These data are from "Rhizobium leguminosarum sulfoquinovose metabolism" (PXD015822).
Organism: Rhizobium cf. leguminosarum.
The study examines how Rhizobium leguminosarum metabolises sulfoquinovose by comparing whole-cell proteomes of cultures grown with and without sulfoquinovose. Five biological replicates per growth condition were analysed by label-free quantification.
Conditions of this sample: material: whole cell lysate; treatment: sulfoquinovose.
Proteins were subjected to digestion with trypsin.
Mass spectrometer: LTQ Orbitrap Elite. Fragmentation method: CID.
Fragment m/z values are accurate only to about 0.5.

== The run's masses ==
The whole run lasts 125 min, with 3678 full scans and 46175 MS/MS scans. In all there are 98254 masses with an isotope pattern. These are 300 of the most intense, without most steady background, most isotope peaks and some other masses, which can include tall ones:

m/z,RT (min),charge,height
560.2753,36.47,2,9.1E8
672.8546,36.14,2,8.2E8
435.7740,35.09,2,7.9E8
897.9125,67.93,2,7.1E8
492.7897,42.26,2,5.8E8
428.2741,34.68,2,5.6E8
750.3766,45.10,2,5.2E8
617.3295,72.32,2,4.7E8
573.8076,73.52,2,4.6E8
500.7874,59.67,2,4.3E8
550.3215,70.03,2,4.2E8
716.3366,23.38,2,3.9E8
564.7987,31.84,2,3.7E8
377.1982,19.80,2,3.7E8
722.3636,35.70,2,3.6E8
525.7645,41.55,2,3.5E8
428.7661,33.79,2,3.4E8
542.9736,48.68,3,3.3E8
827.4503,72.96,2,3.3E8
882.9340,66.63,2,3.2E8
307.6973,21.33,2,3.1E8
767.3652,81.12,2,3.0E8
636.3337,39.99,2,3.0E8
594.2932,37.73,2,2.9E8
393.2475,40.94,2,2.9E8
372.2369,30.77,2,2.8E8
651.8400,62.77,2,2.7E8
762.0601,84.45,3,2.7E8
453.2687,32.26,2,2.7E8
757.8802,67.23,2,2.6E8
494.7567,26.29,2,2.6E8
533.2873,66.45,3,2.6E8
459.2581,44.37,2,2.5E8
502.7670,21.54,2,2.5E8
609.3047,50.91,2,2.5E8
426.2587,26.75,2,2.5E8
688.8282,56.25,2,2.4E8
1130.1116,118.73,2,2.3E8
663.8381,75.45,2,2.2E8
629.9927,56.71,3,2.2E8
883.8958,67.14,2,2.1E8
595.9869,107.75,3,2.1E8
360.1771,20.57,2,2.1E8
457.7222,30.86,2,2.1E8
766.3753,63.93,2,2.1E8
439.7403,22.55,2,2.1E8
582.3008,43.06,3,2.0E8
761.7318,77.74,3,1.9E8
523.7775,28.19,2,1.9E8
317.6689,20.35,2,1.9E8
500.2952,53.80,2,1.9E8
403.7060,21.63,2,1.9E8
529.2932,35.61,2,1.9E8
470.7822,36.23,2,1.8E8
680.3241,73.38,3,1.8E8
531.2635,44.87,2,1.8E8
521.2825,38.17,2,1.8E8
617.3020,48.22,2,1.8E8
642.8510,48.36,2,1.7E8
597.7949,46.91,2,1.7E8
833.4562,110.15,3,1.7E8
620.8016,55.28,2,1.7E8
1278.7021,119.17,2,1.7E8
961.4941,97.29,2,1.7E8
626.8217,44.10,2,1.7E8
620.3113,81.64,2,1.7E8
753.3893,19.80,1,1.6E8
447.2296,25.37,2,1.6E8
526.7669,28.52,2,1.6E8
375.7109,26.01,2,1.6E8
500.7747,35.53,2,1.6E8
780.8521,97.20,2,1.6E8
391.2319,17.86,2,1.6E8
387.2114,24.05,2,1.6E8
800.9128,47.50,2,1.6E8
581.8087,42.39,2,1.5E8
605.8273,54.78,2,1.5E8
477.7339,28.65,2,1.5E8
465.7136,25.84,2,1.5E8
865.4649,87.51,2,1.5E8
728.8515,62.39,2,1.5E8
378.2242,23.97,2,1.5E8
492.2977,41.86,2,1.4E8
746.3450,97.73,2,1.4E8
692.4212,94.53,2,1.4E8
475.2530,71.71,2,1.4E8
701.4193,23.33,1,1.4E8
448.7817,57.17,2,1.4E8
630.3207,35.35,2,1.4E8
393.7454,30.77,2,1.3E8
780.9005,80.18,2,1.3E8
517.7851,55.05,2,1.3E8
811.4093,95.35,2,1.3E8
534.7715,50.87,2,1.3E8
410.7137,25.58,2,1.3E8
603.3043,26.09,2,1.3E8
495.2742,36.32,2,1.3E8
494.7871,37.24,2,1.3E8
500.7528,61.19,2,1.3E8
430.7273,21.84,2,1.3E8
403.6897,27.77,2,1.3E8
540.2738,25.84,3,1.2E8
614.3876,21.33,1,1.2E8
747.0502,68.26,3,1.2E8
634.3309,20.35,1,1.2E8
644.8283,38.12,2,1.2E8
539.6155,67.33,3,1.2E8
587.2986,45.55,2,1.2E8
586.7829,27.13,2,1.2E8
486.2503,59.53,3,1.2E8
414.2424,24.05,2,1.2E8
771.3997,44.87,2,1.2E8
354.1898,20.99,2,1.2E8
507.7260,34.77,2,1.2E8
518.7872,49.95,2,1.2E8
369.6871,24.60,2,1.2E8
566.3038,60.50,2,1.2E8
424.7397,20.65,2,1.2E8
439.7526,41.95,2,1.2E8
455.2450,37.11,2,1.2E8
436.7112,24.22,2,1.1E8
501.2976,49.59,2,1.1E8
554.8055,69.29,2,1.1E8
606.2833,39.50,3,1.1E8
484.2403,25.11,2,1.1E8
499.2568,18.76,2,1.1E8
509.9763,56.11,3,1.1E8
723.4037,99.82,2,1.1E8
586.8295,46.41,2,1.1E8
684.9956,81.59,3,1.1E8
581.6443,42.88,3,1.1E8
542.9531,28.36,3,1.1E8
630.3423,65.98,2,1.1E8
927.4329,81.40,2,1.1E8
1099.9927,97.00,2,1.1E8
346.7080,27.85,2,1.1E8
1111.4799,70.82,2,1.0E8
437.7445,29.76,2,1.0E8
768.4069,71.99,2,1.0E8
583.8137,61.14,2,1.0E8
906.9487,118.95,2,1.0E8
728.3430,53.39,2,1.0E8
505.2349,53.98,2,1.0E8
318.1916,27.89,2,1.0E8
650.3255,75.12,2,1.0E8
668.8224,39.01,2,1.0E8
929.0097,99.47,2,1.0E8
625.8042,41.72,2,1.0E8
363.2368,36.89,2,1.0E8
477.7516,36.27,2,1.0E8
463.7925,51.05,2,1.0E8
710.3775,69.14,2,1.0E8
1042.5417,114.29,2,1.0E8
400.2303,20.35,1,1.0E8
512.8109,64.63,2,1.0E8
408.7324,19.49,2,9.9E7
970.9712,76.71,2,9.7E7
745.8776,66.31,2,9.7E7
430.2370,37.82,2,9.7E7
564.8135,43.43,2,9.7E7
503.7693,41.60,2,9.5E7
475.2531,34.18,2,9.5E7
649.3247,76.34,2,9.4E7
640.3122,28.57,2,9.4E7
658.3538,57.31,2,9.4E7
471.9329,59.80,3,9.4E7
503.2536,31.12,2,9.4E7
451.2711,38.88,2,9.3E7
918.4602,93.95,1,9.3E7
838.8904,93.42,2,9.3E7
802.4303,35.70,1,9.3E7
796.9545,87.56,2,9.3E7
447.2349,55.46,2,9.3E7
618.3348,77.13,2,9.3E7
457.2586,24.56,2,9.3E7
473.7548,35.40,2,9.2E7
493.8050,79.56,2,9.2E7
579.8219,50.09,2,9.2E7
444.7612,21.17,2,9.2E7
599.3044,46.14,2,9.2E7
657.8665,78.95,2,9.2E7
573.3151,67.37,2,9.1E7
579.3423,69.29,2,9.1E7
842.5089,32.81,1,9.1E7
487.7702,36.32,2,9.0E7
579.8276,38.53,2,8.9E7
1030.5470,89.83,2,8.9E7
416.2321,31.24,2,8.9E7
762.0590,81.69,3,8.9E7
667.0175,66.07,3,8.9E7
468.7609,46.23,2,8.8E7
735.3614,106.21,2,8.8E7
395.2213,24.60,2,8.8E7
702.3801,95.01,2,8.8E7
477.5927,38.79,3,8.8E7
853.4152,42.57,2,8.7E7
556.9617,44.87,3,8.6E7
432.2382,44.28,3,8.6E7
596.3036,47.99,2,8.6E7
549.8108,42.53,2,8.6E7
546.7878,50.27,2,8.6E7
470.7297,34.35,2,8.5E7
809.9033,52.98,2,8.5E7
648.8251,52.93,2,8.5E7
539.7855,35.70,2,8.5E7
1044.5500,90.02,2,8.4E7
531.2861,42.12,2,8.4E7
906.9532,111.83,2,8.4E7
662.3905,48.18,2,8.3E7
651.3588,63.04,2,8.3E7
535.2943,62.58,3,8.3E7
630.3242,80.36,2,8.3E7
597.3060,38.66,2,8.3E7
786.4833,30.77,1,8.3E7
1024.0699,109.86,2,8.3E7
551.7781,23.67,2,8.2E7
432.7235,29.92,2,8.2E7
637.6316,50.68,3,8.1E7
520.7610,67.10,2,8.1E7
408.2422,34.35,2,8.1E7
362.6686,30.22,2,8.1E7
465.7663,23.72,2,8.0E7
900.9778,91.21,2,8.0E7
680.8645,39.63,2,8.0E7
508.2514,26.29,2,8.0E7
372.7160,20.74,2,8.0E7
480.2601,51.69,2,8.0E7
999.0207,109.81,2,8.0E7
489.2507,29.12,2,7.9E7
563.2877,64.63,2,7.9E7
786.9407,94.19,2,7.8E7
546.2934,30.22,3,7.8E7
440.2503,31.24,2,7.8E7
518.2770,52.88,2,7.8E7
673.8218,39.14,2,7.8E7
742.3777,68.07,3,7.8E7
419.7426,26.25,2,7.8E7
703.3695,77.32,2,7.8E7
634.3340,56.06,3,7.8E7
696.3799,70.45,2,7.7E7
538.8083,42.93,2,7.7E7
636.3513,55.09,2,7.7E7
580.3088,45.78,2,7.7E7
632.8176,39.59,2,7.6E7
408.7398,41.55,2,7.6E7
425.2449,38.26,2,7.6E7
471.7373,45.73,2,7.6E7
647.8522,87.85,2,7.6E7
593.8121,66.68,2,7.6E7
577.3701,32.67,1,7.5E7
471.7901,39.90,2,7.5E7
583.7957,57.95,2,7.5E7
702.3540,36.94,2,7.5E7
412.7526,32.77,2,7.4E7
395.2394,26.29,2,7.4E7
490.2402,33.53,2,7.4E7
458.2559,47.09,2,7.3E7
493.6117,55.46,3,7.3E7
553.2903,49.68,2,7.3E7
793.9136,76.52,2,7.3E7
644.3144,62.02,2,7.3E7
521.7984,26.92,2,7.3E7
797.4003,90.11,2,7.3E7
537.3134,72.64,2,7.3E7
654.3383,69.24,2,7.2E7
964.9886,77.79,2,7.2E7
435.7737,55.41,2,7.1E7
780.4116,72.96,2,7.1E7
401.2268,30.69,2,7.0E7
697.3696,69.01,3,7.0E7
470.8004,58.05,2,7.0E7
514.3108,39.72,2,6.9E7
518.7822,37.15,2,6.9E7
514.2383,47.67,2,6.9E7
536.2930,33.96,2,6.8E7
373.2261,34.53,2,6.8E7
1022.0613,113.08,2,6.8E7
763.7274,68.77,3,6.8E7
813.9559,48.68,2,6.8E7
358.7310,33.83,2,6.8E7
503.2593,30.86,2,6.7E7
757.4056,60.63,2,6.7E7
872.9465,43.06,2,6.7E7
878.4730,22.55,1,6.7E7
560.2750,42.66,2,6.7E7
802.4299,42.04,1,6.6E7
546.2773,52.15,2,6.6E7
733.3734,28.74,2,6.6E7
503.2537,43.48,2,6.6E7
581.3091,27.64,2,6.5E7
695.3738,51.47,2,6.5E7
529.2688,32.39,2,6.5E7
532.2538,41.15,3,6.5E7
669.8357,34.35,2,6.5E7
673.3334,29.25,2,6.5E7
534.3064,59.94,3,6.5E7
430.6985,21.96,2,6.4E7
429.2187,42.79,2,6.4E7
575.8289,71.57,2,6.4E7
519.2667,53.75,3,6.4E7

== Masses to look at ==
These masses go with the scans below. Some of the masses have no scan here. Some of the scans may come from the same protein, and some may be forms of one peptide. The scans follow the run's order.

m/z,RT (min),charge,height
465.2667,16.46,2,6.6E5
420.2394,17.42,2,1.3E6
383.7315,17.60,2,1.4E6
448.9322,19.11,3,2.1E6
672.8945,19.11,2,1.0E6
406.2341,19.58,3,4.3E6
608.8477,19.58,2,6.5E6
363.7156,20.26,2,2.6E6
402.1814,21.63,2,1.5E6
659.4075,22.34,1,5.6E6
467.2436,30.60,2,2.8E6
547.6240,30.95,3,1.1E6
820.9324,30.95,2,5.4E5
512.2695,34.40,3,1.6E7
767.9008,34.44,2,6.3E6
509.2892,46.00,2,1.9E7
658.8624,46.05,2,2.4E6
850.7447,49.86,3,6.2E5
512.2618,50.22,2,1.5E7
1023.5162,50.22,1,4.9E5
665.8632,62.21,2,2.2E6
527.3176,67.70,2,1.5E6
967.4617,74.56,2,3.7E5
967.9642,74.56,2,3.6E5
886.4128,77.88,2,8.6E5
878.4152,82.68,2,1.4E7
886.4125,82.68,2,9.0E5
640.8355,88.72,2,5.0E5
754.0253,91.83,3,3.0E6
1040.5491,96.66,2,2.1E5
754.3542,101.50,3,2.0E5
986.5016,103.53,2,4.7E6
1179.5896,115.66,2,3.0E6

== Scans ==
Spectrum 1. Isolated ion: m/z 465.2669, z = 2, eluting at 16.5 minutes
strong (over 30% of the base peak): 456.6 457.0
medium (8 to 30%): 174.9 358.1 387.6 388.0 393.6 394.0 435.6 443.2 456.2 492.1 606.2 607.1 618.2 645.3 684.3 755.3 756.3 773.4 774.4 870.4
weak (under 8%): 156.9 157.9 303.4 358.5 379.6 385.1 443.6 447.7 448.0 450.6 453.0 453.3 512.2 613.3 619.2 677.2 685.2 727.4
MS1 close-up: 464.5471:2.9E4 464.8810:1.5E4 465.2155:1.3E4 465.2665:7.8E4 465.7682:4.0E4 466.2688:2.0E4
Leading candidate: RQNLTAAR (99%)
Source protein: a variant or close relative of Transketolase (tkt, A0A7Y2W4B6, Rhizobium laguerreae)
Explained peaks: 174.9 -> y1; 645.3 -> y6; 773.4 -> y7; 512.2 -> b4; 613.3 -> b5; 684.3 -> b6; 755.3 -> b7; 727.4 -> a7; 456.6 -> p-H2O^2+; 457.0 -> p-NH3^2+; 685.2 -> b6 M+1; 774.4 -> y7 M+1

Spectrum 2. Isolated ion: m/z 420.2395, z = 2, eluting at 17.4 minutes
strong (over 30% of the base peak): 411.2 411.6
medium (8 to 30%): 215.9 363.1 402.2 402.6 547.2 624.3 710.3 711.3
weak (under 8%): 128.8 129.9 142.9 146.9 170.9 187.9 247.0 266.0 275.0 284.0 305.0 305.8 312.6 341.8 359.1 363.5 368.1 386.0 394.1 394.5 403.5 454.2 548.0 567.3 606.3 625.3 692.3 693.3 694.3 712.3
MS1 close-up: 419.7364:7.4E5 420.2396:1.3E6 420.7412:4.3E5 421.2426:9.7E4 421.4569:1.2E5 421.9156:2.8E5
Leading candidate: NTGLAVHK (99%)
Source protein: FAD-dependent oxidoreductase (BMW22_22795, A0A1L3ZER2, Rhizobium leguminosarum)
Explained peaks: 284.0 -> y2; 454.2 -> y4; 567.3 -> y5; 624.3 -> y6; 312.6 -> y6^2+; 363.1 -> y7^2+; 215.9 -> b2; 693.3 -> b7; 368.1 -> b4-H2O; 411.2 -> p-H2O^2+; 625.3 -> y6 M+1; 694.3 -> b7 M+1

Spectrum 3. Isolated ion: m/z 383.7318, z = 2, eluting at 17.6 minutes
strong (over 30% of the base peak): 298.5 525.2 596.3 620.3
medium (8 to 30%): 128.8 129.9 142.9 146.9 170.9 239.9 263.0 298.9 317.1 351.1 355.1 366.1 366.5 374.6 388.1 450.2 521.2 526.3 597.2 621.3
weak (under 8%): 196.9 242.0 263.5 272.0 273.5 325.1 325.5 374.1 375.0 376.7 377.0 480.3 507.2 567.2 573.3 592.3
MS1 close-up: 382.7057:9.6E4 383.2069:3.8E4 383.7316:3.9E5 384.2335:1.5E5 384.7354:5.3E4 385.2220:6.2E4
Leading candidate: GLAHAAVK (98%)
Source protein: FAD-dependent oxidoreductase (BMW22_22795, A0A1L3ZER2, Rhizobium leguminosarum)
Explained peaks: 146.9 -> y1; 317.1 -> y3; 388.1 -> y4; 525.2 -> y5; 596.3 -> y6; 298.5 -> y6^2+; 355.1 -> y7^2+; 170.9 -> b2; 242.0 -> b3; 450.2 -> b5; 521.2 -> b6; 620.3 -> b7; 507.2 -> y5-H2O; 351.1 -> a4; 592.3 -> a7; 374.6 -> p-H2O^2+; 526.3 -> y5 M+1; 597.2 -> y6 M+1; 621.3 -> b7 M+1

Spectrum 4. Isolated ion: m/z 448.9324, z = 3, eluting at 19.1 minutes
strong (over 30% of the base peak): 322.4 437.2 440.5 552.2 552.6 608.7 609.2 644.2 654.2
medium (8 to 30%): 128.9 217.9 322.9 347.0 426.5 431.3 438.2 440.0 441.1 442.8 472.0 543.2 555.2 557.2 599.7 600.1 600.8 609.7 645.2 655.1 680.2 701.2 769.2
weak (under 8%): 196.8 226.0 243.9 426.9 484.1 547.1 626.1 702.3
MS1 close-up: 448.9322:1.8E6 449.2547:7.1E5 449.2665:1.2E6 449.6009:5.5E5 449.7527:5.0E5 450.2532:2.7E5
Leading candidate: KLTETKPTVATR (99%)
Source protein: Transketolase (tkt, A0A7Y2W4B6, Rhizobium laguerreae)
Explained peaks: 347.0 -> y3; 547.1 -> y5; 644.2 -> y6; 322.4 -> y6^2+; 437.2 -> y8^2+; 552.2 -> y10^2+; 608.7 -> y11^2+; 472.0 -> b4; 701.2 -> b6; 626.1 -> y6-H2O; 543.2 -> y10-H2O^2+; 555.2 -> b5-H2O; 441.1 -> b8-H2O^2+; 442.8 -> p-H2O^3+; 645.2 -> y6 M+1; 702.3 -> b6 M+1

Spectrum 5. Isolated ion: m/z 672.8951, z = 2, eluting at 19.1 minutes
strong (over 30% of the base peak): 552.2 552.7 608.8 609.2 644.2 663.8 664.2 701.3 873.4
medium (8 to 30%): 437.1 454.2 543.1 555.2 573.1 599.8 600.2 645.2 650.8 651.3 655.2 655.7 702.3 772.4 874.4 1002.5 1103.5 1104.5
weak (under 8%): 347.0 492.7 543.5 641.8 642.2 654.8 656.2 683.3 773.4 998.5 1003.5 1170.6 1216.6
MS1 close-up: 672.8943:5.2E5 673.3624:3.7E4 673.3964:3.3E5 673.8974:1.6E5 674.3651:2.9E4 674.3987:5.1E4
Same neutral mass as scan 4, at another charge and at about the same time. The peaks in common include that scan's b6, y3, y6, y8^2+, y10^2+ and y11^2+.
Leading candidate: KLTETKPTVATR (99%)
Source protein: Transketolase (tkt, A0A7Y2W4B6, Rhizobium laguerreae)
Explained peaks: 347.0 -> y3; 644.2 -> y6; 772.4 -> y7; 873.4 -> y8; 437.1 -> y8^2+; 1002.5 -> y9; 1103.5 -> y10; 552.2 -> y10^2+; 1216.6 -> y11; 608.8 -> y11^2+; 573.1 -> b5; 701.3 -> b6; 998.5 -> b9; 1170.6 -> b11; 492.7 -> y9-H2O^2+; 599.8 -> y11-H2O^2+; 454.2 -> b4-H2O; 555.2 -> b5-H2O; 683.3 -> b6-H2O; 663.8 -> p-H2O^2+; 645.2 -> y6 M+1; 702.3 -> b6 M+1; 773.4 -> y7 M+1; 874.4 -> y8 M+1; 1003.5 -> y9 M+1; 1104.5 -> y10 M+1

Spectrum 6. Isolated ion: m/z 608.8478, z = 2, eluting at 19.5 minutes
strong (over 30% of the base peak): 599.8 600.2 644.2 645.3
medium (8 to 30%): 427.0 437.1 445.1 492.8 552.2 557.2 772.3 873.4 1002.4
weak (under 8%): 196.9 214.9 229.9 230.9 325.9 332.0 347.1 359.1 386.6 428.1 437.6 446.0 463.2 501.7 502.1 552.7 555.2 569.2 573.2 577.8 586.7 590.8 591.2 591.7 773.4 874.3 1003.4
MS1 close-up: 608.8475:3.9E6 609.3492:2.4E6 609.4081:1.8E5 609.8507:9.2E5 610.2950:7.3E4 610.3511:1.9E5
Against scan 4, the neutral mass is about 128.09 Da lighter. The peaks in common include scan 4's y3, y6, y8^2+ and y10^2+. Shifted by that mass: scan 4's b6 to 573.2 (b5 here).
Leading candidate: LTETKPTVATR (99%)
Source protein: Transketolase (tkt, A0A7Y2W4B6, Rhizobium laguerreae)
Explained peaks: 347.1 -> y3; 644.2 -> y6; 772.3 -> y7; 873.4 -> y8; 437.1 -> y8^2+; 1002.4 -> y9; 501.7 -> y9^2+; 552.2 -> y10^2+; 214.9 -> b2; 445.1 -> b4; 573.2 -> b5; 492.8 -> y9-H2O^2+; 427.0 -> b4-H2O; 555.2 -> b5-H2O; 599.8 -> p-H2O^2+; 428.1 -> b4-H2O M+1; 645.3 -> y6 M+1; 773.4 -> y7 M+1; 874.3 -> y8 M+1; 1003.4 -> y9 M+1

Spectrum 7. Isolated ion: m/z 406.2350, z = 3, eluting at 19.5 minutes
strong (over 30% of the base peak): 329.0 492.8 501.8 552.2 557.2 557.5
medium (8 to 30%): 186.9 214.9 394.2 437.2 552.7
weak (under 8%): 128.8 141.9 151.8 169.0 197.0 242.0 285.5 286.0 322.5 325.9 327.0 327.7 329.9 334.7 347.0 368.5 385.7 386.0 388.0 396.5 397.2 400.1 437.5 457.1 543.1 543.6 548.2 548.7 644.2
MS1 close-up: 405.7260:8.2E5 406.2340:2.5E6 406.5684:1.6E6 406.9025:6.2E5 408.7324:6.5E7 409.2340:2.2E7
The same neutral mass as scan 6, in a different charge state and at about the same time. Recurring here: that scan's b2, y3, y6, y8^2+, y9^2+ and y10^2+.
Leading candidate: LTETKPTVATR (98%)
Source protein: Transketolase (tkt, A0A7Y2W4B6, Rhizobium laguerreae)
Explained peaks: 347.0 -> y3; 644.2 -> y6; 322.5 -> y6^2+; 437.2 -> y8^2+; 501.8 -> y9^2+; 552.2 -> y10^2+; 214.9 -> b2; 492.8 -> y9-H2O^2+; 197.0 -> b2-H2O; 186.9 -> a2

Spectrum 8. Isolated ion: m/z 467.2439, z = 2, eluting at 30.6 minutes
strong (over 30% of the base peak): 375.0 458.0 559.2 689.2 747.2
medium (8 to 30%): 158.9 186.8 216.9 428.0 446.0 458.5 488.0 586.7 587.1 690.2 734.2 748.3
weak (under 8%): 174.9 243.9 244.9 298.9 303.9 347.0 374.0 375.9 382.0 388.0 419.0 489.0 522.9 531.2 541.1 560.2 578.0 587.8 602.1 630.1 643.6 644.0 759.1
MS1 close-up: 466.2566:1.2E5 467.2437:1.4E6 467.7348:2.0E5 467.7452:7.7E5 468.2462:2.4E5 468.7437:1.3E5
Leading candidate: SVGMAIAER (99%)
Source protein: Transketolase (tkt, A0A7Y2W4B6, Rhizobium laguerreae)
Explained peaks: 174.9 -> y1; 303.9 -> y2; 488.0 -> y4; 559.2 -> y5; 690.2 -> y6; 747.2 -> y7; 374.0 -> y7^2+; 186.8 -> b2; 243.9 -> b3; 446.0 -> b5; 630.1 -> b7; 759.1 -> b8; 428.0 -> b5-H2O; 158.9 -> a2; 347.0 -> a4; 531.2 -> a6; 602.1 -> a7; 375.0 -> y3 or b4; 458.0 -> p-H2O^2+; 489.0 -> y4 M+1; 560.2 -> y5 M+1; 748.3 -> y7 M+1

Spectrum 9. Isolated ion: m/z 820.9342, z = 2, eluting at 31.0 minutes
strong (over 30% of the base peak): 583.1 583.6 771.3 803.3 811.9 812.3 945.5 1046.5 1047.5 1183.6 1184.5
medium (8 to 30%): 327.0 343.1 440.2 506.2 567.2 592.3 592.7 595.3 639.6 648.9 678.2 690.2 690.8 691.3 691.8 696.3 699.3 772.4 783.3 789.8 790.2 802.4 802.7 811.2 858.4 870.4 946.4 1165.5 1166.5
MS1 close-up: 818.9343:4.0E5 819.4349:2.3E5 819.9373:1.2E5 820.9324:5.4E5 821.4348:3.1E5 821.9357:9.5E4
Leading candidate: SGVTIHTSSPVVATER (99%)
Source protein: a variant or close relative of FAD-dependent oxidoreductase (BMW22_22795, A0A1L3ZER2, Rhizobium leguminosarum)
Explained peaks: 771.3 -> y7; 858.4 -> y8; 945.5 -> y9; 1046.5 -> y10; 1183.6 -> y11; 592.3 -> y11^2+; 648.9 -> y12^2+; 699.3 -> y13^2+; 595.3 -> b6; 696.3 -> b7; 783.3 -> b8; 870.4 -> b9; 1165.5 -> b12; 440.2 -> b5-H2O; 678.2 -> b7-H2O; 567.2 -> a6; 811.9 -> p-H2O^2+; 772.4 -> y7 M+1; 946.4 -> y9 M+1; 1047.5 -> y10 M+1; 1166.5 -> b12 M+1; 1184.5 -> y11 M+1

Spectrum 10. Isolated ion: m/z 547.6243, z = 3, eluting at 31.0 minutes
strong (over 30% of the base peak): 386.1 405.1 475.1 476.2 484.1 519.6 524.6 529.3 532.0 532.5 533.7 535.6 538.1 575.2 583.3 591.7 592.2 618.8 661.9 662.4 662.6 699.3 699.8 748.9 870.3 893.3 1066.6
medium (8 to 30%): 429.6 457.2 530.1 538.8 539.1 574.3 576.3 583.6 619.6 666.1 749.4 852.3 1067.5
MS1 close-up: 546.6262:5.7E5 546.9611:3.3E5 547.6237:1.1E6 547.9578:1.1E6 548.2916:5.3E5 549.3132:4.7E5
Same neutral mass as scan 9, in a different charge state and at about the same time. Shared peaks include scan 9's b9, y11^2+ and y13^2+.
Leading candidate: SGVTIHTSSPVVATER (99%)
Source protein: a variant or close relative of FAD-dependent oxidoreductase (BMW22_22795, A0A1L3ZER2, Rhizobium leguminosarum)
Explained peaks: 405.1 -> y3; 476.2 -> y4; 575.2 -> y5; 429.6 -> y8^2+; 592.2 -> y11^2+; 699.3 -> y13^2+; 748.9 -> y14^2+; 870.3 -> b9; 484.1 -> b10^2+; 1066.6 -> b11; 533.7 -> b11^2+; 583.3 -> b12^2+; 618.8 -> b13^2+; 852.3 -> b9-H2O; 574.3 -> b12-H2O^2+; 576.3 -> y5 M+1; 1067.5 -> b11 M+1

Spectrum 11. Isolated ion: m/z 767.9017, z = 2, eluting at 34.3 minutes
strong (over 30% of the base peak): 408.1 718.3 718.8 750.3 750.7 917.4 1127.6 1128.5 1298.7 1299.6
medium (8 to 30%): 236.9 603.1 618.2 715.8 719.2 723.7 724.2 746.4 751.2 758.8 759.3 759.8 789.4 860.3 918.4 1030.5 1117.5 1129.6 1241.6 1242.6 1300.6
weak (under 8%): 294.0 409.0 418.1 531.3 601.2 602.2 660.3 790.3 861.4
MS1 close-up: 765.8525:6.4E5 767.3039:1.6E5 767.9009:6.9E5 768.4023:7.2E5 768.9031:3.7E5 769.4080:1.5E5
Leading candidate: VHGNPLGAEEIAATR (99%)
Source protein: Transketolase (tkt, A0A7Y2W4B6, Rhizobium laguerreae)
Explained peaks: 418.1 -> y4; 531.3 -> y5; 660.3 -> y6; 789.4 -> y7; 860.3 -> y8; 917.4 -> y9; 1030.5 -> y10; 1127.6 -> y11; 1241.6 -> y12; 1298.7 -> y13; 718.3 -> y14^2+; 236.9 -> b2; 294.0 -> b3; 408.1 -> b4; 618.2 -> b6; 746.4 -> b8; 1117.5 -> b11; 601.2 -> b6-NH3; 758.8 -> p-H2O^2+; 759.8 -> p-NH3^2+; 409.0 -> b4 M+1; 790.3 -> y7 M+1; 861.4 -> y8 M+1; 1128.5 -> y11 M+1; 1299.6 -> y13 M+1

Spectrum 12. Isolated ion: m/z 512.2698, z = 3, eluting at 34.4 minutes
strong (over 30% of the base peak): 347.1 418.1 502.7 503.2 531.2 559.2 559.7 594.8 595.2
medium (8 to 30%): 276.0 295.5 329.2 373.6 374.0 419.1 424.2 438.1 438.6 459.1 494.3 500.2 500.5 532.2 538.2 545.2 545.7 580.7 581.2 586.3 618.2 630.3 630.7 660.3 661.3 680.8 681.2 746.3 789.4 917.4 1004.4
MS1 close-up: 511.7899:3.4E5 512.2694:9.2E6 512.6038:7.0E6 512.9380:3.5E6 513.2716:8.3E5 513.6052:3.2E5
The same neutral mass as scan 11, in a different charge state and at about the same time. Shared peaks include that scan's b6, b8, y4, y5, y6, y7 and y9.
Leading candidate: VHGNPLGAEEIAATR (99%)
Source protein: Transketolase (tkt, A0A7Y2W4B6, Rhizobium laguerreae)
Explained peaks: 347.1 -> y3; 418.1 -> y4; 531.2 -> y5; 660.3 -> y6; 789.4 -> y7; 917.4 -> y9; 459.1 -> y9^2+; 618.2 -> b6; 746.3 -> b8; 373.6 -> b8^2+; 438.1 -> b9^2+; 1004.4 -> b10; 502.7 -> b10^2+; 559.2 -> b11^2+; 594.8 -> b12^2+; 630.3 -> b13^2+; 680.8 -> b14^2+; 276.0 -> y2 or b3-H2O; 419.1 -> y4 M+1; 532.2 -> y5 M+1; 661.3 -> y6 M+1

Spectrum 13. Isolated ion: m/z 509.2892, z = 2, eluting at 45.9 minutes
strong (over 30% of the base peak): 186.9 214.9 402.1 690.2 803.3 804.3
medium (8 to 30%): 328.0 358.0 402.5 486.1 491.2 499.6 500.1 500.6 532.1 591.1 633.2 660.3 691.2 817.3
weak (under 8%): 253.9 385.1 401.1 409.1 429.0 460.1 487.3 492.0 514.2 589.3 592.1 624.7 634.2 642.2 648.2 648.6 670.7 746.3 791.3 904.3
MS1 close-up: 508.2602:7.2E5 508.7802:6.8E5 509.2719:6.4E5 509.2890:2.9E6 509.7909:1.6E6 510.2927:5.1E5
Leading candidate: TIIGFGAPNK (99%)
Source protein: Transketolase (tkt, A0A7Y2W4B6, Rhizobium laguerreae)
Explained peaks: 358.0 -> y3; 429.0 -> y4; 486.1 -> y5; 633.2 -> y6; 690.2 -> y7; 803.3 -> y8; 402.1 -> y8^2+; 214.9 -> b2; 328.0 -> b3; 385.1 -> b4; 532.1 -> b5; 589.3 -> b6; 660.3 -> b7; 514.2 -> b5-H2O; 642.2 -> b7-H2O; 186.9 -> a2; 500.1 -> p-H2O^2+; 487.3 -> y5 M+1; 634.2 -> y6 M+1; 691.2 -> y7 M+1; 804.3 -> y8 M+1

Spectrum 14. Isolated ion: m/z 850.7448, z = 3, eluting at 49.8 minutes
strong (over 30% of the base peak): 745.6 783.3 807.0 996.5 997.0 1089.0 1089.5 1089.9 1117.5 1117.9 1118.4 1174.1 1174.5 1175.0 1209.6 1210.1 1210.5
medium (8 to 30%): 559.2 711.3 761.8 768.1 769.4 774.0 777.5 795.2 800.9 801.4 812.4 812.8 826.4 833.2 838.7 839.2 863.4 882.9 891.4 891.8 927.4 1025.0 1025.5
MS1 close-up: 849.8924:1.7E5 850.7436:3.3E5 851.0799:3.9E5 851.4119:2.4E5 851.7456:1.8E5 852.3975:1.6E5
Leading candidate: TAGHPEYGHATGIETTTGPLGQGIAN (90%)
Source protein: Transketolase (tkt, A0A7Y2W4B6, Rhizobium laguerreae)
Explained peaks: 559.2 -> y6; 769.4 -> y8; 826.4 -> y9; 927.4 -> y10; 711.3 -> b14^2+; 761.8 -> b15^2+; 812.4 -> b16^2+; 863.4 -> b17^2+; 891.4 -> b18^2+; 996.5 -> b20^2+; 1025.5 -> b21^2+; 1089.5 -> b22^2+; 1117.9 -> b23^2+; 745.6 -> b23^3+; 1174.5 -> b24^2+; 783.3 -> b24^3+; 1210.1 -> b25^2+; 807.0 -> b25^3+

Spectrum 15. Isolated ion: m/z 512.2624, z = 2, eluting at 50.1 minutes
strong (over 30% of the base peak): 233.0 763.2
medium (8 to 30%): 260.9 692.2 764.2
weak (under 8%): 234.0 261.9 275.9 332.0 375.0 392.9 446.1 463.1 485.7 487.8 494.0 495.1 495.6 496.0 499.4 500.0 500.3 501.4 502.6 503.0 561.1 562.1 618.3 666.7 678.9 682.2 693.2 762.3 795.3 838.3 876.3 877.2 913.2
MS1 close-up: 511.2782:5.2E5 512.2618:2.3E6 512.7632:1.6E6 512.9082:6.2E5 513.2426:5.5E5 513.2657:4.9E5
Leading candidate: FLAMDAVEK (99%)
Source protein: Transketolase (tkt, A0A7Y2W4B6, Rhizobium laguerreae)
Explained peaks: 561.1 -> y5; 692.2 -> y6; 763.2 -> y7; 876.3 -> y8; 260.9 -> b2; 332.0 -> b3; 877.2 -> b8; 233.0 -> a2; 503.0 -> p-H2O^2+; 562.1 -> y5 M+1; 693.2 -> y6 M+1; 764.2 -> y7 M+1

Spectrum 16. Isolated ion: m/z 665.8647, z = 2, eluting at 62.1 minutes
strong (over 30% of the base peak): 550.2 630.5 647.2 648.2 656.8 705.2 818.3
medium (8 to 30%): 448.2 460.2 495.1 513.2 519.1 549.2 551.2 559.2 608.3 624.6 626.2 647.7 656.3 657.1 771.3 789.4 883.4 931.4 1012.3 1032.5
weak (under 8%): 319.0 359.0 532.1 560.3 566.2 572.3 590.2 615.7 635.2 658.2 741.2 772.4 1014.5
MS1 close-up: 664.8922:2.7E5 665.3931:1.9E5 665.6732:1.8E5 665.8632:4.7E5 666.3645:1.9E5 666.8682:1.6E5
Leading candidate: GAAVTLLDAAETAK (99%)
Source protein: FAD-dependent oxidoreductase (BMW22_22795, A0A1L3ZER2, Rhizobium leguminosarum)
Explained peaks: 319.0 -> y3; 448.2 -> y4; 519.1 -> y5; 590.2 -> y6; 705.2 -> y7; 818.3 -> y8; 931.4 -> y9; 1032.5 -> y10; 566.2 -> y11^2+; 513.2 -> b6; 626.2 -> b7; 741.2 -> b8; 883.4 -> b10; 1012.3 -> b11; 572.3 -> y6-H2O; 1014.5 -> y10-H2O; 495.1 -> b6-H2O; 608.3 -> b7-H2O; 656.8 -> p-H2O^2+

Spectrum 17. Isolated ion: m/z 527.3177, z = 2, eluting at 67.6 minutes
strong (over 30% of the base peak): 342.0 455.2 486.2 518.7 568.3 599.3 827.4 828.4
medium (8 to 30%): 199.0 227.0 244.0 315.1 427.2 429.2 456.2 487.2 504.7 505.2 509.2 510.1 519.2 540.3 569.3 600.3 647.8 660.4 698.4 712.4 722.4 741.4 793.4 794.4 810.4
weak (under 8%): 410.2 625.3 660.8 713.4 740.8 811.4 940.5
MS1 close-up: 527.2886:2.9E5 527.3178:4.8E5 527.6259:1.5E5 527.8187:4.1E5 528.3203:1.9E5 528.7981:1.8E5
Leading candidate: LLDLLGNAPK (99%)
Source protein: FAD-dependent oxidoreductase (BMW22_22795, A0A1L3ZER2, Rhizobium leguminosarum)
Explained peaks: 244.0 -> y2; 315.1 -> y3; 429.2 -> y4; 486.2 -> y5; 599.3 -> y6; 712.4 -> y7; 827.4 -> y8; 940.5 -> y9; 342.0 -> b3; 455.2 -> b4; 568.3 -> b5; 625.3 -> b6; 810.4 -> b8; 722.4 -> b7-NH3; 793.4 -> b8-NH3; 199.0 -> a2; 427.2 -> a4; 540.3 -> a5; 227.0 -> b2 or y2-NH3; 518.7 -> p-H2O^2+; 456.2 -> b4 M+1; 487.2 -> y5 M+1; 569.3 -> b5 M+1; 600.3 -> y6 M+1; 713.4 -> y7 M+1; 794.4 -> b8-NH3 M+1; 811.4 -> b8 M+1; 828.4 -> y8 M+1

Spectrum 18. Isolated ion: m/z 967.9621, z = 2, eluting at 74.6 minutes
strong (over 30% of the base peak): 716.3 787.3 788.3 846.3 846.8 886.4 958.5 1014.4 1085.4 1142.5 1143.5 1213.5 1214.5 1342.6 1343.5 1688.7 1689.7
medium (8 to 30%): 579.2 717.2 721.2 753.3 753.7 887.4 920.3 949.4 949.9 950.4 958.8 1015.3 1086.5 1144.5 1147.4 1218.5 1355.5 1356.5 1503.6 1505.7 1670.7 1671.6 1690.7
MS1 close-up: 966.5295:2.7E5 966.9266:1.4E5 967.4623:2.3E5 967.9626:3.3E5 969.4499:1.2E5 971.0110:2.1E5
Leading candidate: EIWYEAGAQVAHFADAR picked at isotope +1 (90%) or ELWYEAGAQVAHFADAR picked at isotope +1 (10%)
The I/L forms fit the peaks equally well.
Source protein: FAD-dependent oxidoreductase (BMW22_22795, A0A1L3ZER2, Rhizobium leguminosarum)
Explained peaks, taking the likeliest candidate: 579.2 -> y5; 716.3 -> y6; 787.3 -> y7; 886.4 -> y8; 1014.4 -> y9; 1085.4 -> y10; 1142.5 -> y11; 1213.5 -> y12; 1342.6 -> y13; 1505.7 -> y14; 753.3 -> y14^2+; 846.3 -> y15^2+; 721.2 -> b5; 920.3 -> b8; 1147.4 -> b10; 1218.5 -> b11; 1355.5 -> b12; 1688.7 -> b15; 1670.7 -> b15-H2O; 958.5 -> p-H2O^2+; 717.2 -> y6 M+1; 788.3 -> y7 M+1; 887.4 -> y8 M+1; 1015.3 -> y9 M+1; 1086.5 -> y10 M+1; 1143.5 -> y11 M+1; 1214.5 -> y12 M+1; 1343.5 -> y13 M+1; 1356.5 -> b12 M+1; 1689.7 -> b15 M+1

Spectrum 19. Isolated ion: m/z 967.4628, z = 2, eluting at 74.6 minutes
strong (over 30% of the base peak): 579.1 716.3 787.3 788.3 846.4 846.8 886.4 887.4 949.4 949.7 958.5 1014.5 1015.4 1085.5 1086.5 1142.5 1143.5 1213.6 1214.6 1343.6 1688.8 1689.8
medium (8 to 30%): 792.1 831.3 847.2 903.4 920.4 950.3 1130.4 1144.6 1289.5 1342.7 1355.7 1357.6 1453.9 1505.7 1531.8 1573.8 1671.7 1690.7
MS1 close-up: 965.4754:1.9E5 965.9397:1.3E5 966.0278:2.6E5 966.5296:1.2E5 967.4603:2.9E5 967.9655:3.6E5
Leading candidate: EIWYEAGAQVAHFADAR (65%) or ELWYEAGAQVAHFADAR (30%)
The I/L forms fit the peaks equally well.
Source protein: FAD-dependent oxidoreductase (BMW22_22795, A0A1L3ZER2, Rhizobium leguminosarum)
Explained peaks, taking the likeliest candidate: 579.1 -> y5; 716.3 -> y6; 787.3 -> y7; 886.4 -> y8; 1014.5 -> y9; 1085.5 -> y10; 1142.5 -> y11; 1213.6 -> y12; 1342.7 -> y13; 1505.7 -> y14; 846.4 -> y15^2+; 792.1 -> b6; 920.4 -> b8; 1355.7 -> b12; 1573.8 -> b14; 1688.8 -> b15; 831.3 -> b7-H2O; 1130.4 -> b10-NH3; 1671.7 -> b15-NH3; 958.5 -> p-H2O^2+; 788.3 -> y7 M+1; 887.4 -> y8 M+1; 1015.4 -> y9 M+1; 1086.5 -> y10 M+1; 1143.5 -> y11 M+1; 1214.6 -> y12 M+1; 1689.8 -> b15 M+1

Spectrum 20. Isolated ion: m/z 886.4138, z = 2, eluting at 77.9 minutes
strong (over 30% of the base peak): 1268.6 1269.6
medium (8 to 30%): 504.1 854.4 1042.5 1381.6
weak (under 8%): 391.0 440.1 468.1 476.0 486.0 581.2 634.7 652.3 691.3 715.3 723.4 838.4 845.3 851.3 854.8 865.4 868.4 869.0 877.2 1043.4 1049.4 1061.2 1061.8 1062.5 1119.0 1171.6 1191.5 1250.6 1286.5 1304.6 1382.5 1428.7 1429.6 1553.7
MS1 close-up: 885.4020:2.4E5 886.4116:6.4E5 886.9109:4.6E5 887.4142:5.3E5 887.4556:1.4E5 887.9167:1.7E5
Leading candidate: M[Oxidation]AGDLPEGFDAAISAYK (99%)
Source protein: Transketolase (tkt, A0A7Y2W4B6, Rhizobium laguerreae)
Explained peaks: 468.1 -> y4; 581.2 -> y5; 652.3 -> y6; 723.4 -> y7; 838.4 -> y8; 1042.5 -> y10; 1171.6 -> y11; 1268.6 -> y12; 634.7 -> y12^2+; 1381.6 -> y13; 691.3 -> y13^2+; 1553.7 -> y15; 391.0 -> b4; 504.1 -> b5; 1049.4 -> b10; 1191.5 -> b12; 1304.6 -> b13; 1250.6 -> y12-H2O; 486.0 -> b5-H2O; 1286.5 -> b13-H2O; 1043.4 -> y10 M+1; 1269.6 -> y12 M+1; 1382.5 -> y13 M+1

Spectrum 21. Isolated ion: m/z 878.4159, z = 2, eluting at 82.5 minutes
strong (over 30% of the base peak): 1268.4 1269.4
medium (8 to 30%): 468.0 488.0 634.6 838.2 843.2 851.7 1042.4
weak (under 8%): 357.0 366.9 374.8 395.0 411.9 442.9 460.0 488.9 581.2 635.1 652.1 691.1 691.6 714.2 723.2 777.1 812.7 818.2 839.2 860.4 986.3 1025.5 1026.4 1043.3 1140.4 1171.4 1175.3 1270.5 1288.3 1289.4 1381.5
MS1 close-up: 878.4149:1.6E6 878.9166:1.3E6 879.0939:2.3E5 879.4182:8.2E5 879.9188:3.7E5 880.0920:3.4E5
Against scan 20, this peptide measures about 16.00 Da lighter. The peaks in common include scan 20's y7, y8, y10, y11, y12, y12^2+, y13 and y13^2+. Shifted by that mass: that scan's b4 to 374.8, b5 to 488.0, b12 to 1175.3, b13 to 1288.3.
Leading candidate: MAGDLPEGFDAAISAYK (99%)
Source protein: Transketolase (tkt, A0A7Y2W4B6, Rhizobium laguerreae)
Explained peaks: 468.0 -> y4; 581.2 -> y5; 652.1 -> y6; 723.2 -> y7; 838.2 -> y8; 1042.4 -> y10; 1171.4 -> y11; 1268.4 -> y12; 634.6 -> y12^2+; 1381.5 -> y13; 691.1 -> y13^2+; 777.1 -> y15^2+; 812.7 -> y16^2+; 374.8 -> b4; 488.0 -> b5; 714.2 -> b7; 1175.3 -> b12; 1288.3 -> b13; 357.0 -> b4-H2O; 460.0 -> a5; 488.9 -> b5 M+1; 839.2 -> y8 M+1; 1043.3 -> y10 M+1; 1269.4 -> y12 M+1; 1289.4 -> b13 M+1

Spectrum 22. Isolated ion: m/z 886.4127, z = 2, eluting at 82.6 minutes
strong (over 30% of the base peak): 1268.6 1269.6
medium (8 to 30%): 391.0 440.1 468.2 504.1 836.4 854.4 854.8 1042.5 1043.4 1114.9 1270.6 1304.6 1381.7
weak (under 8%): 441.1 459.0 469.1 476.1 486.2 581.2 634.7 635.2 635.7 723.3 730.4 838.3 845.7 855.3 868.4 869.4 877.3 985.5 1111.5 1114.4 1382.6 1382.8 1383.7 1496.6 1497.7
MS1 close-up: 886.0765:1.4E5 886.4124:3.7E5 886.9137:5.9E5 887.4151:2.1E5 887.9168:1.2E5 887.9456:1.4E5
Same precursor as scan 20, but 5 min later. Recurring here: scan 20's y4, y5, y7, y8, y10, y12, y12^2+ and y13.
Leading candidate: M[Oxidation]AGDLPEGFDAAISAYK (99%)
Source protein: Transketolase (tkt, A0A7Y2W4B6, Rhizobium laguerreae)
Explained peaks: 468.2 -> y4; 581.2 -> y5; 723.3 -> y7; 838.3 -> y8; 985.5 -> y9; 1042.5 -> y10; 1268.6 -> y12; 634.7 -> y12^2+; 1381.7 -> y13; 1496.6 -> y14; 391.0 -> b4; 504.1 -> b5; 730.4 -> b7; 1304.6 -> b13; 486.2 -> b5-H2O; 476.1 -> a5; 877.3 -> p-H2O^2+; 469.1 -> y4 M+1; 1269.6 -> y12 M+1; 1382.6 -> y13 M+1; 1497.7 -> y14 M+1

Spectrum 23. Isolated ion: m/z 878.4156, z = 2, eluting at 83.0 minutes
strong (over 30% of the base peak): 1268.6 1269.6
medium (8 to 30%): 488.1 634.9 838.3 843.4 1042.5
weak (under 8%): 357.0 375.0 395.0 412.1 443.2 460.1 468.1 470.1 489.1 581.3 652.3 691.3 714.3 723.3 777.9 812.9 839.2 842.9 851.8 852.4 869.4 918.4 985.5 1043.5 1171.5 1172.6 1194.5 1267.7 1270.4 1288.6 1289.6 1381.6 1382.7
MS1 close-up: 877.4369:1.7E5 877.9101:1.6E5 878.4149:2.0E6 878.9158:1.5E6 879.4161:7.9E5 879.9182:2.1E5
Same precursor as scan 21. The peaks in common include scan 21's y8, y10, y11, y12, y12^2+, y13, y13^2+ and y16^2+.
Leading candidate: MAGDLPEGFDAAISAYK (99%)
Source protein: Transketolase (tkt, A0A7Y2W4B6, Rhizobium laguerreae)
Explained peaks: 468.1 -> y4; 581.3 -> y5; 652.3 -> y6; 723.3 -> y7; 838.3 -> y8; 985.5 -> y9; 1042.5 -> y10; 1171.5 -> y11; 1268.6 -> y12; 634.9 -> y12^2+; 1381.6 -> y13; 691.3 -> y13^2+; 812.9 -> y16^2+; 375.0 -> b4; 488.1 -> b5; 714.3 -> b7; 918.4 -> b9; 1288.6 -> b13; 357.0 -> b4-H2O; 470.1 -> b5-H2O; 460.1 -> a5; 869.4 -> p-H2O^2+; 489.1 -> b5 M+1; 839.2 -> y8 M+1; 1043.5 -> y10 M+1; 1172.6 -> y11 M+1; 1269.6 -> y12 M+1; 1289.6 -> b13 M+1; 1382.7 -> y13 M+1

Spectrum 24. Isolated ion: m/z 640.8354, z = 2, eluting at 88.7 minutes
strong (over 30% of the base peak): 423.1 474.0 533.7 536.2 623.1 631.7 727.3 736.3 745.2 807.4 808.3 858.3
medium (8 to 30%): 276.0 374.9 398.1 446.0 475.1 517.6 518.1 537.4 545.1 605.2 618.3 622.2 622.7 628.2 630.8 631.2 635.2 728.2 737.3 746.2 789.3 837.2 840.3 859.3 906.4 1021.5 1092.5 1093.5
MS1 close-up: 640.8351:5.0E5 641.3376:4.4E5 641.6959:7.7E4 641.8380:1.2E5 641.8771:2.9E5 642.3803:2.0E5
Leading candidate: GMADVATVLFTR (99%)
Source protein: Transketolase (tkt, A0A7Y2W4B6, Rhizobium laguerreae)
Explained peaks: 276.0 -> y2; 423.1 -> y3; 536.2 -> y4; 635.2 -> y5; 736.3 -> y6; 807.4 -> y7; 906.4 -> y8; 1021.5 -> y9; 1092.5 -> y10; 374.9 -> b4; 474.0 -> b5; 545.1 -> b6; 745.2 -> b8; 858.3 -> b9; 518.1 -> y4-H2O; 618.3 -> y5-NH3; 789.3 -> y7-H2O; 628.2 -> b7-H2O; 727.3 -> b8-H2O; 840.3 -> b9-H2O; 446.0 -> a5; 631.7 -> p-H2O^2+; 475.1 -> b5 M+1; 537.4 -> y4 M+1; 728.2 -> b8-H2O M+1; 737.3 -> y6 M+1; 746.2 -> b8 M+1; 808.3 -> y7 M+1; 859.3 -> b9 M+1; 1093.5 -> y10 M+1

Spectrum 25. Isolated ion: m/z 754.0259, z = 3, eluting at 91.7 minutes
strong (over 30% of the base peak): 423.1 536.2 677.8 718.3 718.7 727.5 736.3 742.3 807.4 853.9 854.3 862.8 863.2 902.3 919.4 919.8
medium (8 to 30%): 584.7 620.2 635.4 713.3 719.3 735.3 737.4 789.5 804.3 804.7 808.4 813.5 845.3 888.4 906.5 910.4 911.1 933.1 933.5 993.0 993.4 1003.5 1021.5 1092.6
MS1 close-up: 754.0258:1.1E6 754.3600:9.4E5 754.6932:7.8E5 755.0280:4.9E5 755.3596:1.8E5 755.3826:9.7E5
Relative to scan 24, the neutral mass is about 979.40 Da heavier. Shared peaks include that scan's y3, y4, y5, y6, y7, y8, y9 and y10.
Leading candidate: ANSGHPGMPMGMADVATVLFTR (90%)
Source protein: Transketolase (tkt, A0A7Y2W4B6, Rhizobium laguerreae)
Explained peaks: 423.1 -> y3; 536.2 -> y4; 635.4 -> y5; 736.3 -> y6; 807.4 -> y7; 906.5 -> y8; 1021.5 -> y9; 1092.6 -> y10; 584.7 -> b12^2+; 620.2 -> b13^2+; 677.8 -> b14^2+; 727.5 -> b15^2+; 813.5 -> b17^2+; 862.8 -> b18^2+; 919.4 -> b19^2+; 993.0 -> b20^2+; 789.5 -> y7-H2O; 1003.5 -> y9-H2O; 804.3 -> b17-H2O^2+; 853.9 -> b18-H2O^2+; 910.4 -> b19-H2O^2+; 718.3 -> b15-H2O^2+ or y6-H2O; 888.4 -> y17-H2O^2+ or y8-H2O; 737.4 -> y6 M+1; 808.4 -> y7 M+1

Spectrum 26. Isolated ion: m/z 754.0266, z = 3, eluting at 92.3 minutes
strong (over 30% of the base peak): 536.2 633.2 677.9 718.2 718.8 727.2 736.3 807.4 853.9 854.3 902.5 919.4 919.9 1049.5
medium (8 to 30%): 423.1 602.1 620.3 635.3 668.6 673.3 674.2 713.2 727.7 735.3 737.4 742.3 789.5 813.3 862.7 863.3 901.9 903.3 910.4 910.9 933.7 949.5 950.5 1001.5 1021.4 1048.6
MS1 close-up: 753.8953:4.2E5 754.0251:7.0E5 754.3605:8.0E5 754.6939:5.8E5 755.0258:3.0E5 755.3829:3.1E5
Same precursor as scan 25. The peaks in common include scan 25's b18^2+, b19^2+, y3, y4, y5, y6, y7 and y9.
Leading candidate: ANSGHPGMPMGMADVATVLFTR (90%)
Source protein: Transketolase (tkt, A0A7Y2W4B6, Rhizobium laguerreae)
Explained peaks: 423.1 -> y3; 536.2 -> y4; 635.3 -> y5; 736.3 -> y6; 807.4 -> y7; 1021.4 -> y9; 620.3 -> b13^2+; 677.9 -> b14^2+; 727.2 -> b15^2+; 813.3 -> b17^2+; 863.3 -> b18^2+; 919.4 -> b19^2+; 735.3 -> b8-NH3; 853.9 -> b18-H2O^2+; 910.4 -> b19-H2O^2+; 737.4 -> y6 M+1

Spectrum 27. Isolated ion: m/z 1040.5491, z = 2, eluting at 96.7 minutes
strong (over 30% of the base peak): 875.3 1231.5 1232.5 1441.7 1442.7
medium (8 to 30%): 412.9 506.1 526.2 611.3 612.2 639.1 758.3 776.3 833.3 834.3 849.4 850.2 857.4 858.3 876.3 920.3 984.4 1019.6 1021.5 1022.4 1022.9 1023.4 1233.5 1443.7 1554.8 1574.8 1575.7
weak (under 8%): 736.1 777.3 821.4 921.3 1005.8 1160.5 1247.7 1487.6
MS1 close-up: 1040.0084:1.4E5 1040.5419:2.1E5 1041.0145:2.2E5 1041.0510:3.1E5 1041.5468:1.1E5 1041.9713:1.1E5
Leading candidate: LPEADLPLPLTSPTEPSFR (98%)
Source protein: FAD-dependent oxidoreductase (BMW22_22795, A0A1L3ZER2, Rhizobium leguminosarum)
Explained peaks: 506.1 -> y4; 833.3 -> y7; 920.3 -> y8; 1021.5 -> y9; 1231.5 -> y11; 1441.7 -> y13; 1554.8 -> y14; 984.4 -> y18^2+; 526.2 -> b5; 639.1 -> b6; 849.4 -> b8; 1160.5 -> b11; 1247.7 -> b12; 1574.8 -> b15; 611.3 -> a6; 821.4 -> a8; 834.3 -> y7 M+1; 850.2 -> b8 M+1; 921.3 -> y8 M+1; 1232.5 -> y11 M+1; 1442.7 -> y13 M+1; 1575.7 -> b15 M+1

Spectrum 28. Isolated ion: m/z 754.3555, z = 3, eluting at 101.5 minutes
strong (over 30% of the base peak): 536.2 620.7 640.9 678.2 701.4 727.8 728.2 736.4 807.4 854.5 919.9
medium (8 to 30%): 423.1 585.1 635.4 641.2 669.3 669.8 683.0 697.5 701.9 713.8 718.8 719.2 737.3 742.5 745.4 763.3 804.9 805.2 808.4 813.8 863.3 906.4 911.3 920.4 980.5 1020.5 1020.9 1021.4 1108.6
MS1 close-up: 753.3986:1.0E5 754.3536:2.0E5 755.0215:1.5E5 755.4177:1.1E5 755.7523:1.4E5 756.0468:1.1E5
Compared with scan 26, this peptide measures about 0.99 Da heavier. Shared peaks include scan 26's b18^2+, b19^2+, y3, y4, y5, y6, y7 and y9.
Leading candidate: AN[Deamidated]SGHPGMPMGMADVATVLFTR (70%)
Source protein: Transketolase (tkt, A0A7Y2W4B6, Rhizobium laguerreae), if the peptide is right
Explained peaks: 423.1 -> y3; 536.2 -> y4; 635.4 -> y5; 736.4 -> y6; 807.4 -> y7; 906.4 -> y8; 1021.4 -> y9; 640.9 -> y12^2+; 585.1 -> b12^2+; 620.7 -> b13^2+; 678.2 -> b14^2+; 727.8 -> b15^2+; 763.3 -> b16^2+; 813.8 -> b17^2+; 863.3 -> b18^2+; 919.9 -> b19^2+; 669.3 -> b14-H2O^2+; 718.8 -> b15-H2O^2+; 804.9 -> b17-H2O^2+; 854.5 -> b18-H2O^2+; 911.3 -> b19-NH3^2+ or b19-H2O^2+; 737.3 -> y6 M+1; 808.4 -> y7 M+1

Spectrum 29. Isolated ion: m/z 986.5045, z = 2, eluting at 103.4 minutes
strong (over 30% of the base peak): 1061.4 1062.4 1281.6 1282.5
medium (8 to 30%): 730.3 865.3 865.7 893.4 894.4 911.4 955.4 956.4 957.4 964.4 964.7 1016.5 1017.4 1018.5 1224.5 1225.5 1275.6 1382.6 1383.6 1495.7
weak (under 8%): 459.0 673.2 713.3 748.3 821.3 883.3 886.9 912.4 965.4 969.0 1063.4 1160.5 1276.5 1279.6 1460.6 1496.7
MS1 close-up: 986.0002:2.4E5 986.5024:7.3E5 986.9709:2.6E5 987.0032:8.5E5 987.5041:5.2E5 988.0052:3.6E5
Leading candidate: SLLYLTGYPDMTIEDLK (90%)
Source protein: Transketolase (tkt, A0A7Y2W4B6, Rhizobium laguerreae)
Explained peaks: 964.4 -> y8; 1061.4 -> y9; 1224.5 -> y10; 1281.6 -> y11; 1382.6 -> y12; 1495.7 -> y13; 886.9 -> y15^2+; 748.3 -> b7; 911.4 -> b8; 673.2 -> b6-H2O; 730.3 -> b7-H2O; 893.4 -> b8-H2O; 883.3 -> a8; 912.4 -> b8 M+1; 1062.4 -> y9 M+1; 1225.5 -> y10 M+1; 1282.5 -> y11 M+1; 1383.6 -> y12 M+1; 1496.7 -> y13 M+1

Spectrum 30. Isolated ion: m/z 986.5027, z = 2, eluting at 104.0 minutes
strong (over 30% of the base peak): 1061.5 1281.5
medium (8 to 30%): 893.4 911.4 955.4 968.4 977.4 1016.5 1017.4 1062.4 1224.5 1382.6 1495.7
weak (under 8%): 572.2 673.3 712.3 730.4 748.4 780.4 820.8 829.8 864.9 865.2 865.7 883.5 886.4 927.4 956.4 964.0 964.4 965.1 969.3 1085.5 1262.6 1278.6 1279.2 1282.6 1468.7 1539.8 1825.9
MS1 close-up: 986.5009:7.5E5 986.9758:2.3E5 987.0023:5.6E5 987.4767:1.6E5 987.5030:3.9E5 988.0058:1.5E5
Same precursor as scan 29. The peaks in common include that scan's b8, y8, y9, y10, y11, y12, y13 and y15^2+.
Leading candidate: SLLYLTGYPDMTIEDLK (99%)
Source protein: Transketolase (tkt, A0A7Y2W4B6, Rhizobium laguerreae)
Explained peaks: 964.4 -> y8; 1061.5 -> y9; 1224.5 -> y10; 1281.5 -> y11; 1382.6 -> y12; 1495.7 -> y13; 829.8 -> y14^2+; 886.4 -> y15^2+; 748.4 -> b7; 911.4 -> b8; 1468.7 -> b13; 1825.9 -> b16; 820.8 -> y14-H2O^2+; 572.2 -> b5-H2O; 673.3 -> b6-H2O; 730.4 -> b7-H2O; 893.4 -> b8-H2O; 883.5 -> a8; 977.4 -> p-H2O^2+; 1062.4 -> y9 M+1; 1282.6 -> y11 M+1

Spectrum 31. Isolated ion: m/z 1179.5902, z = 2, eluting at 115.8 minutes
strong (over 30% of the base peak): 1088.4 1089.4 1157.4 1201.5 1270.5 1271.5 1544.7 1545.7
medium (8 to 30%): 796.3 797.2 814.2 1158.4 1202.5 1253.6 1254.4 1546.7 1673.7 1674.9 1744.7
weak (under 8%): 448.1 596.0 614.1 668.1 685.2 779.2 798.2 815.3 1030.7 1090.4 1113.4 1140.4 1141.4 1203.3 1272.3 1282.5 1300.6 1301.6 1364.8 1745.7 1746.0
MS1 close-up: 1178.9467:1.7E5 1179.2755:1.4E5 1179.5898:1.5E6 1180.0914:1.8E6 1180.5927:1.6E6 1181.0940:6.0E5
Leading candidate: ALNWEAEPFVIPSEVLDSWR (90%)
Source protein: Transketolase (tkt, A0A7Y2W4B6, Rhizobium laguerreae)
Explained peaks: 448.1 -> y3; 1088.4 -> y9; 1201.5 -> y10; 1300.6 -> y11; 1544.7 -> y13; 1673.7 -> y14; 1744.7 -> y15; 614.1 -> b5; 685.2 -> b6; 814.2 -> b7; 1157.4 -> b10; 1270.5 -> b11; 1282.5 -> y11-H2O; 668.1 -> b6-NH3; 796.3 -> b7-H2O; 797.2 -> b7-NH3; 1140.4 -> b10-NH3; 1253.6 -> b11-NH3; 798.2 -> b7-NH3 M+1; 815.3 -> b7 M+1; 1089.4 -> y9 M+1; 1158.4 -> b10 M+1; 1202.5 -> y10 M+1; 1254.4 -> b11-NH3 M+1; 1271.5 -> b11 M+1; 1301.6 -> y11 M+1; 1674.9 -> y14 M+1; 1745.7 -> y15 M+1

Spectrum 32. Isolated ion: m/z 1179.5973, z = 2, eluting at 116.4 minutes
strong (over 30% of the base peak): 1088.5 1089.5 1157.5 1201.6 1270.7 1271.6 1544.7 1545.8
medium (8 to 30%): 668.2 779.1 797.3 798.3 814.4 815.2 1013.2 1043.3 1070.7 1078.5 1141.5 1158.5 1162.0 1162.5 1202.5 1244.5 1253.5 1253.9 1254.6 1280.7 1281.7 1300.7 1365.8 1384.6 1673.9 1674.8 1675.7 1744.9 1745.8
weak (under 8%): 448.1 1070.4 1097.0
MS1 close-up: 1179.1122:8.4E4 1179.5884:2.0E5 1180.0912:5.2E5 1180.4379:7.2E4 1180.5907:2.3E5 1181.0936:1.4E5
Same precursor as scan 31. The peaks in common include scan 31's b11, y3, y9, y10, y11, y13, y14 and y15.
Leading candidate: ALNWEAEPFVIPSEVLDSWR (90%)
Source protein: Transketolase (tkt, A0A7Y2W4B6, Rhizobium laguerreae)
Explained peaks: 448.1 -> y3; 1088.5 -> y9; 1201.6 -> y10; 1300.7 -> y11; 1544.7 -> y13; 1673.9 -> y14; 1744.9 -> y15; 814.4 -> b7; 1157.5 -> b10; 1270.7 -> b11; 1070.4 -> y9-H2O; 1078.5 -> y18-H2O^2+; 668.2 -> b6-NH3; 797.3 -> b7-NH3; 1253.5 -> b11-NH3; 815.2 -> b7 M+1; 1089.5 -> y9 M+1; 1158.5 -> b10 M+1; 1202.5 -> y10 M+1; 1271.6 -> b11 M+1; 1545.8 -> y13 M+1; 1745.8 -> y15 M+1

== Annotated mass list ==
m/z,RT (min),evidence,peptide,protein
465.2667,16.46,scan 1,RQNLTAAR,a variant or close relative of tkt
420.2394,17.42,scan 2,NTGLAVHK,FAD-dependent oxidoreductase (A0A1L3ZER2)
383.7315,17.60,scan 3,GLAHAAVK,FAD-dependent oxidoreductase (A0A1L3ZER2)
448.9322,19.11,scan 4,KLTETKPTVATR,tkt
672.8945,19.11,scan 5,KLTETKPTVATR,tkt
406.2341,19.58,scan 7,LTETKPTVATR,tkt
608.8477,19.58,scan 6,LTETKPTVATR,tkt
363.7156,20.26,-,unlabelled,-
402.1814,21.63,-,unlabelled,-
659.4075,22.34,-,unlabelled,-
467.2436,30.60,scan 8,SVGMAIAER,tkt
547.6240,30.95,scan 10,SGVTIHTSSPVVATER,a variant or close relative of FAD-dependent oxidoreductase (A0A1L3ZER2)
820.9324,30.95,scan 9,SGVTIHTSSPVVATER,a variant or close relative of FAD-dependent oxidoreductase (A0A1L3ZER2)
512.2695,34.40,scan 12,VHGNPLGAEEIAATR,tkt
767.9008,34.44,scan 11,VHGNPLGAEEIAATR,tkt
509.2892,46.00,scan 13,TIIGFGAPNK,tkt
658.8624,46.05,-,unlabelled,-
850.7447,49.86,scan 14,TAGHPEYGHATGIETTTGPLGQGIAN,tkt
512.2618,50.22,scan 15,FLAMDAVEK,tkt
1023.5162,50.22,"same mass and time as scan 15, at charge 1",FLAMDAVEK,tkt
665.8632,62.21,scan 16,GAAVTLLDAAETAK,FAD-dependent oxidoreductase (A0A1L3ZER2)
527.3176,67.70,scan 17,LLDLLGNAPK,FAD-dependent oxidoreductase (A0A1L3ZER2)
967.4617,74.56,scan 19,EIWYEAGAQVAHFADAR (I or L uncertain),FAD-dependent oxidoreductase (A0A1L3ZER2)
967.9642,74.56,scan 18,EIWYEAGAQVAHFADAR picked at isotope +1,FAD-dependent oxidoreductase (A0A1L3ZER2)
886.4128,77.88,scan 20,M[Oxidation]AGDLPEGFDAAISAYK,tkt
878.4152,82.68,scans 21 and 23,MAGDLPEGFDAAISAYK,tkt
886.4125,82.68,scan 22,M[Oxidation]AGDLPEGFDAAISAYK,tkt
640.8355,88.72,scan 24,GMADVATVLFTR,tkt
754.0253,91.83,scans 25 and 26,ANSGHPGMPMGMADVATVLFTR,tkt
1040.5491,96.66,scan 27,LPEADLPLPLTSPTEPSFR,FAD-dependent oxidoreductase (A0A1L3ZER2)
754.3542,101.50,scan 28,AN[Deamidated]SGHPGMPMGMADVATVLFTR (uncertain),"tkt, if the peptide is right"
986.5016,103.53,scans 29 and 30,SLLYLTGYPDMTIEDLK,tkt
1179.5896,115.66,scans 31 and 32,ALNWEAEPFVIPSEVLDSWR,tkt

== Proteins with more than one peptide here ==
- Scans 1, 4, 5, 6, 7, 8, 11, 12, 13, 14, 15, 20, 21, 22, 23, 24, 25, 26, 29, 30, 31 and 32: 13 peptides of Transketolase (tkt, A0A7Y2W4B6, Rhizobium laguerreae) or of its close relatives. Scan 28 may belong here too.
- Scans 2, 3, 9, 10, 16, 17, 18, 19 and 27: 7 peptides of FAD-dependent oxidoreductase (BMW22_22795, A0A1L3ZER2, Rhizobium leguminosarum) or of its close relatives.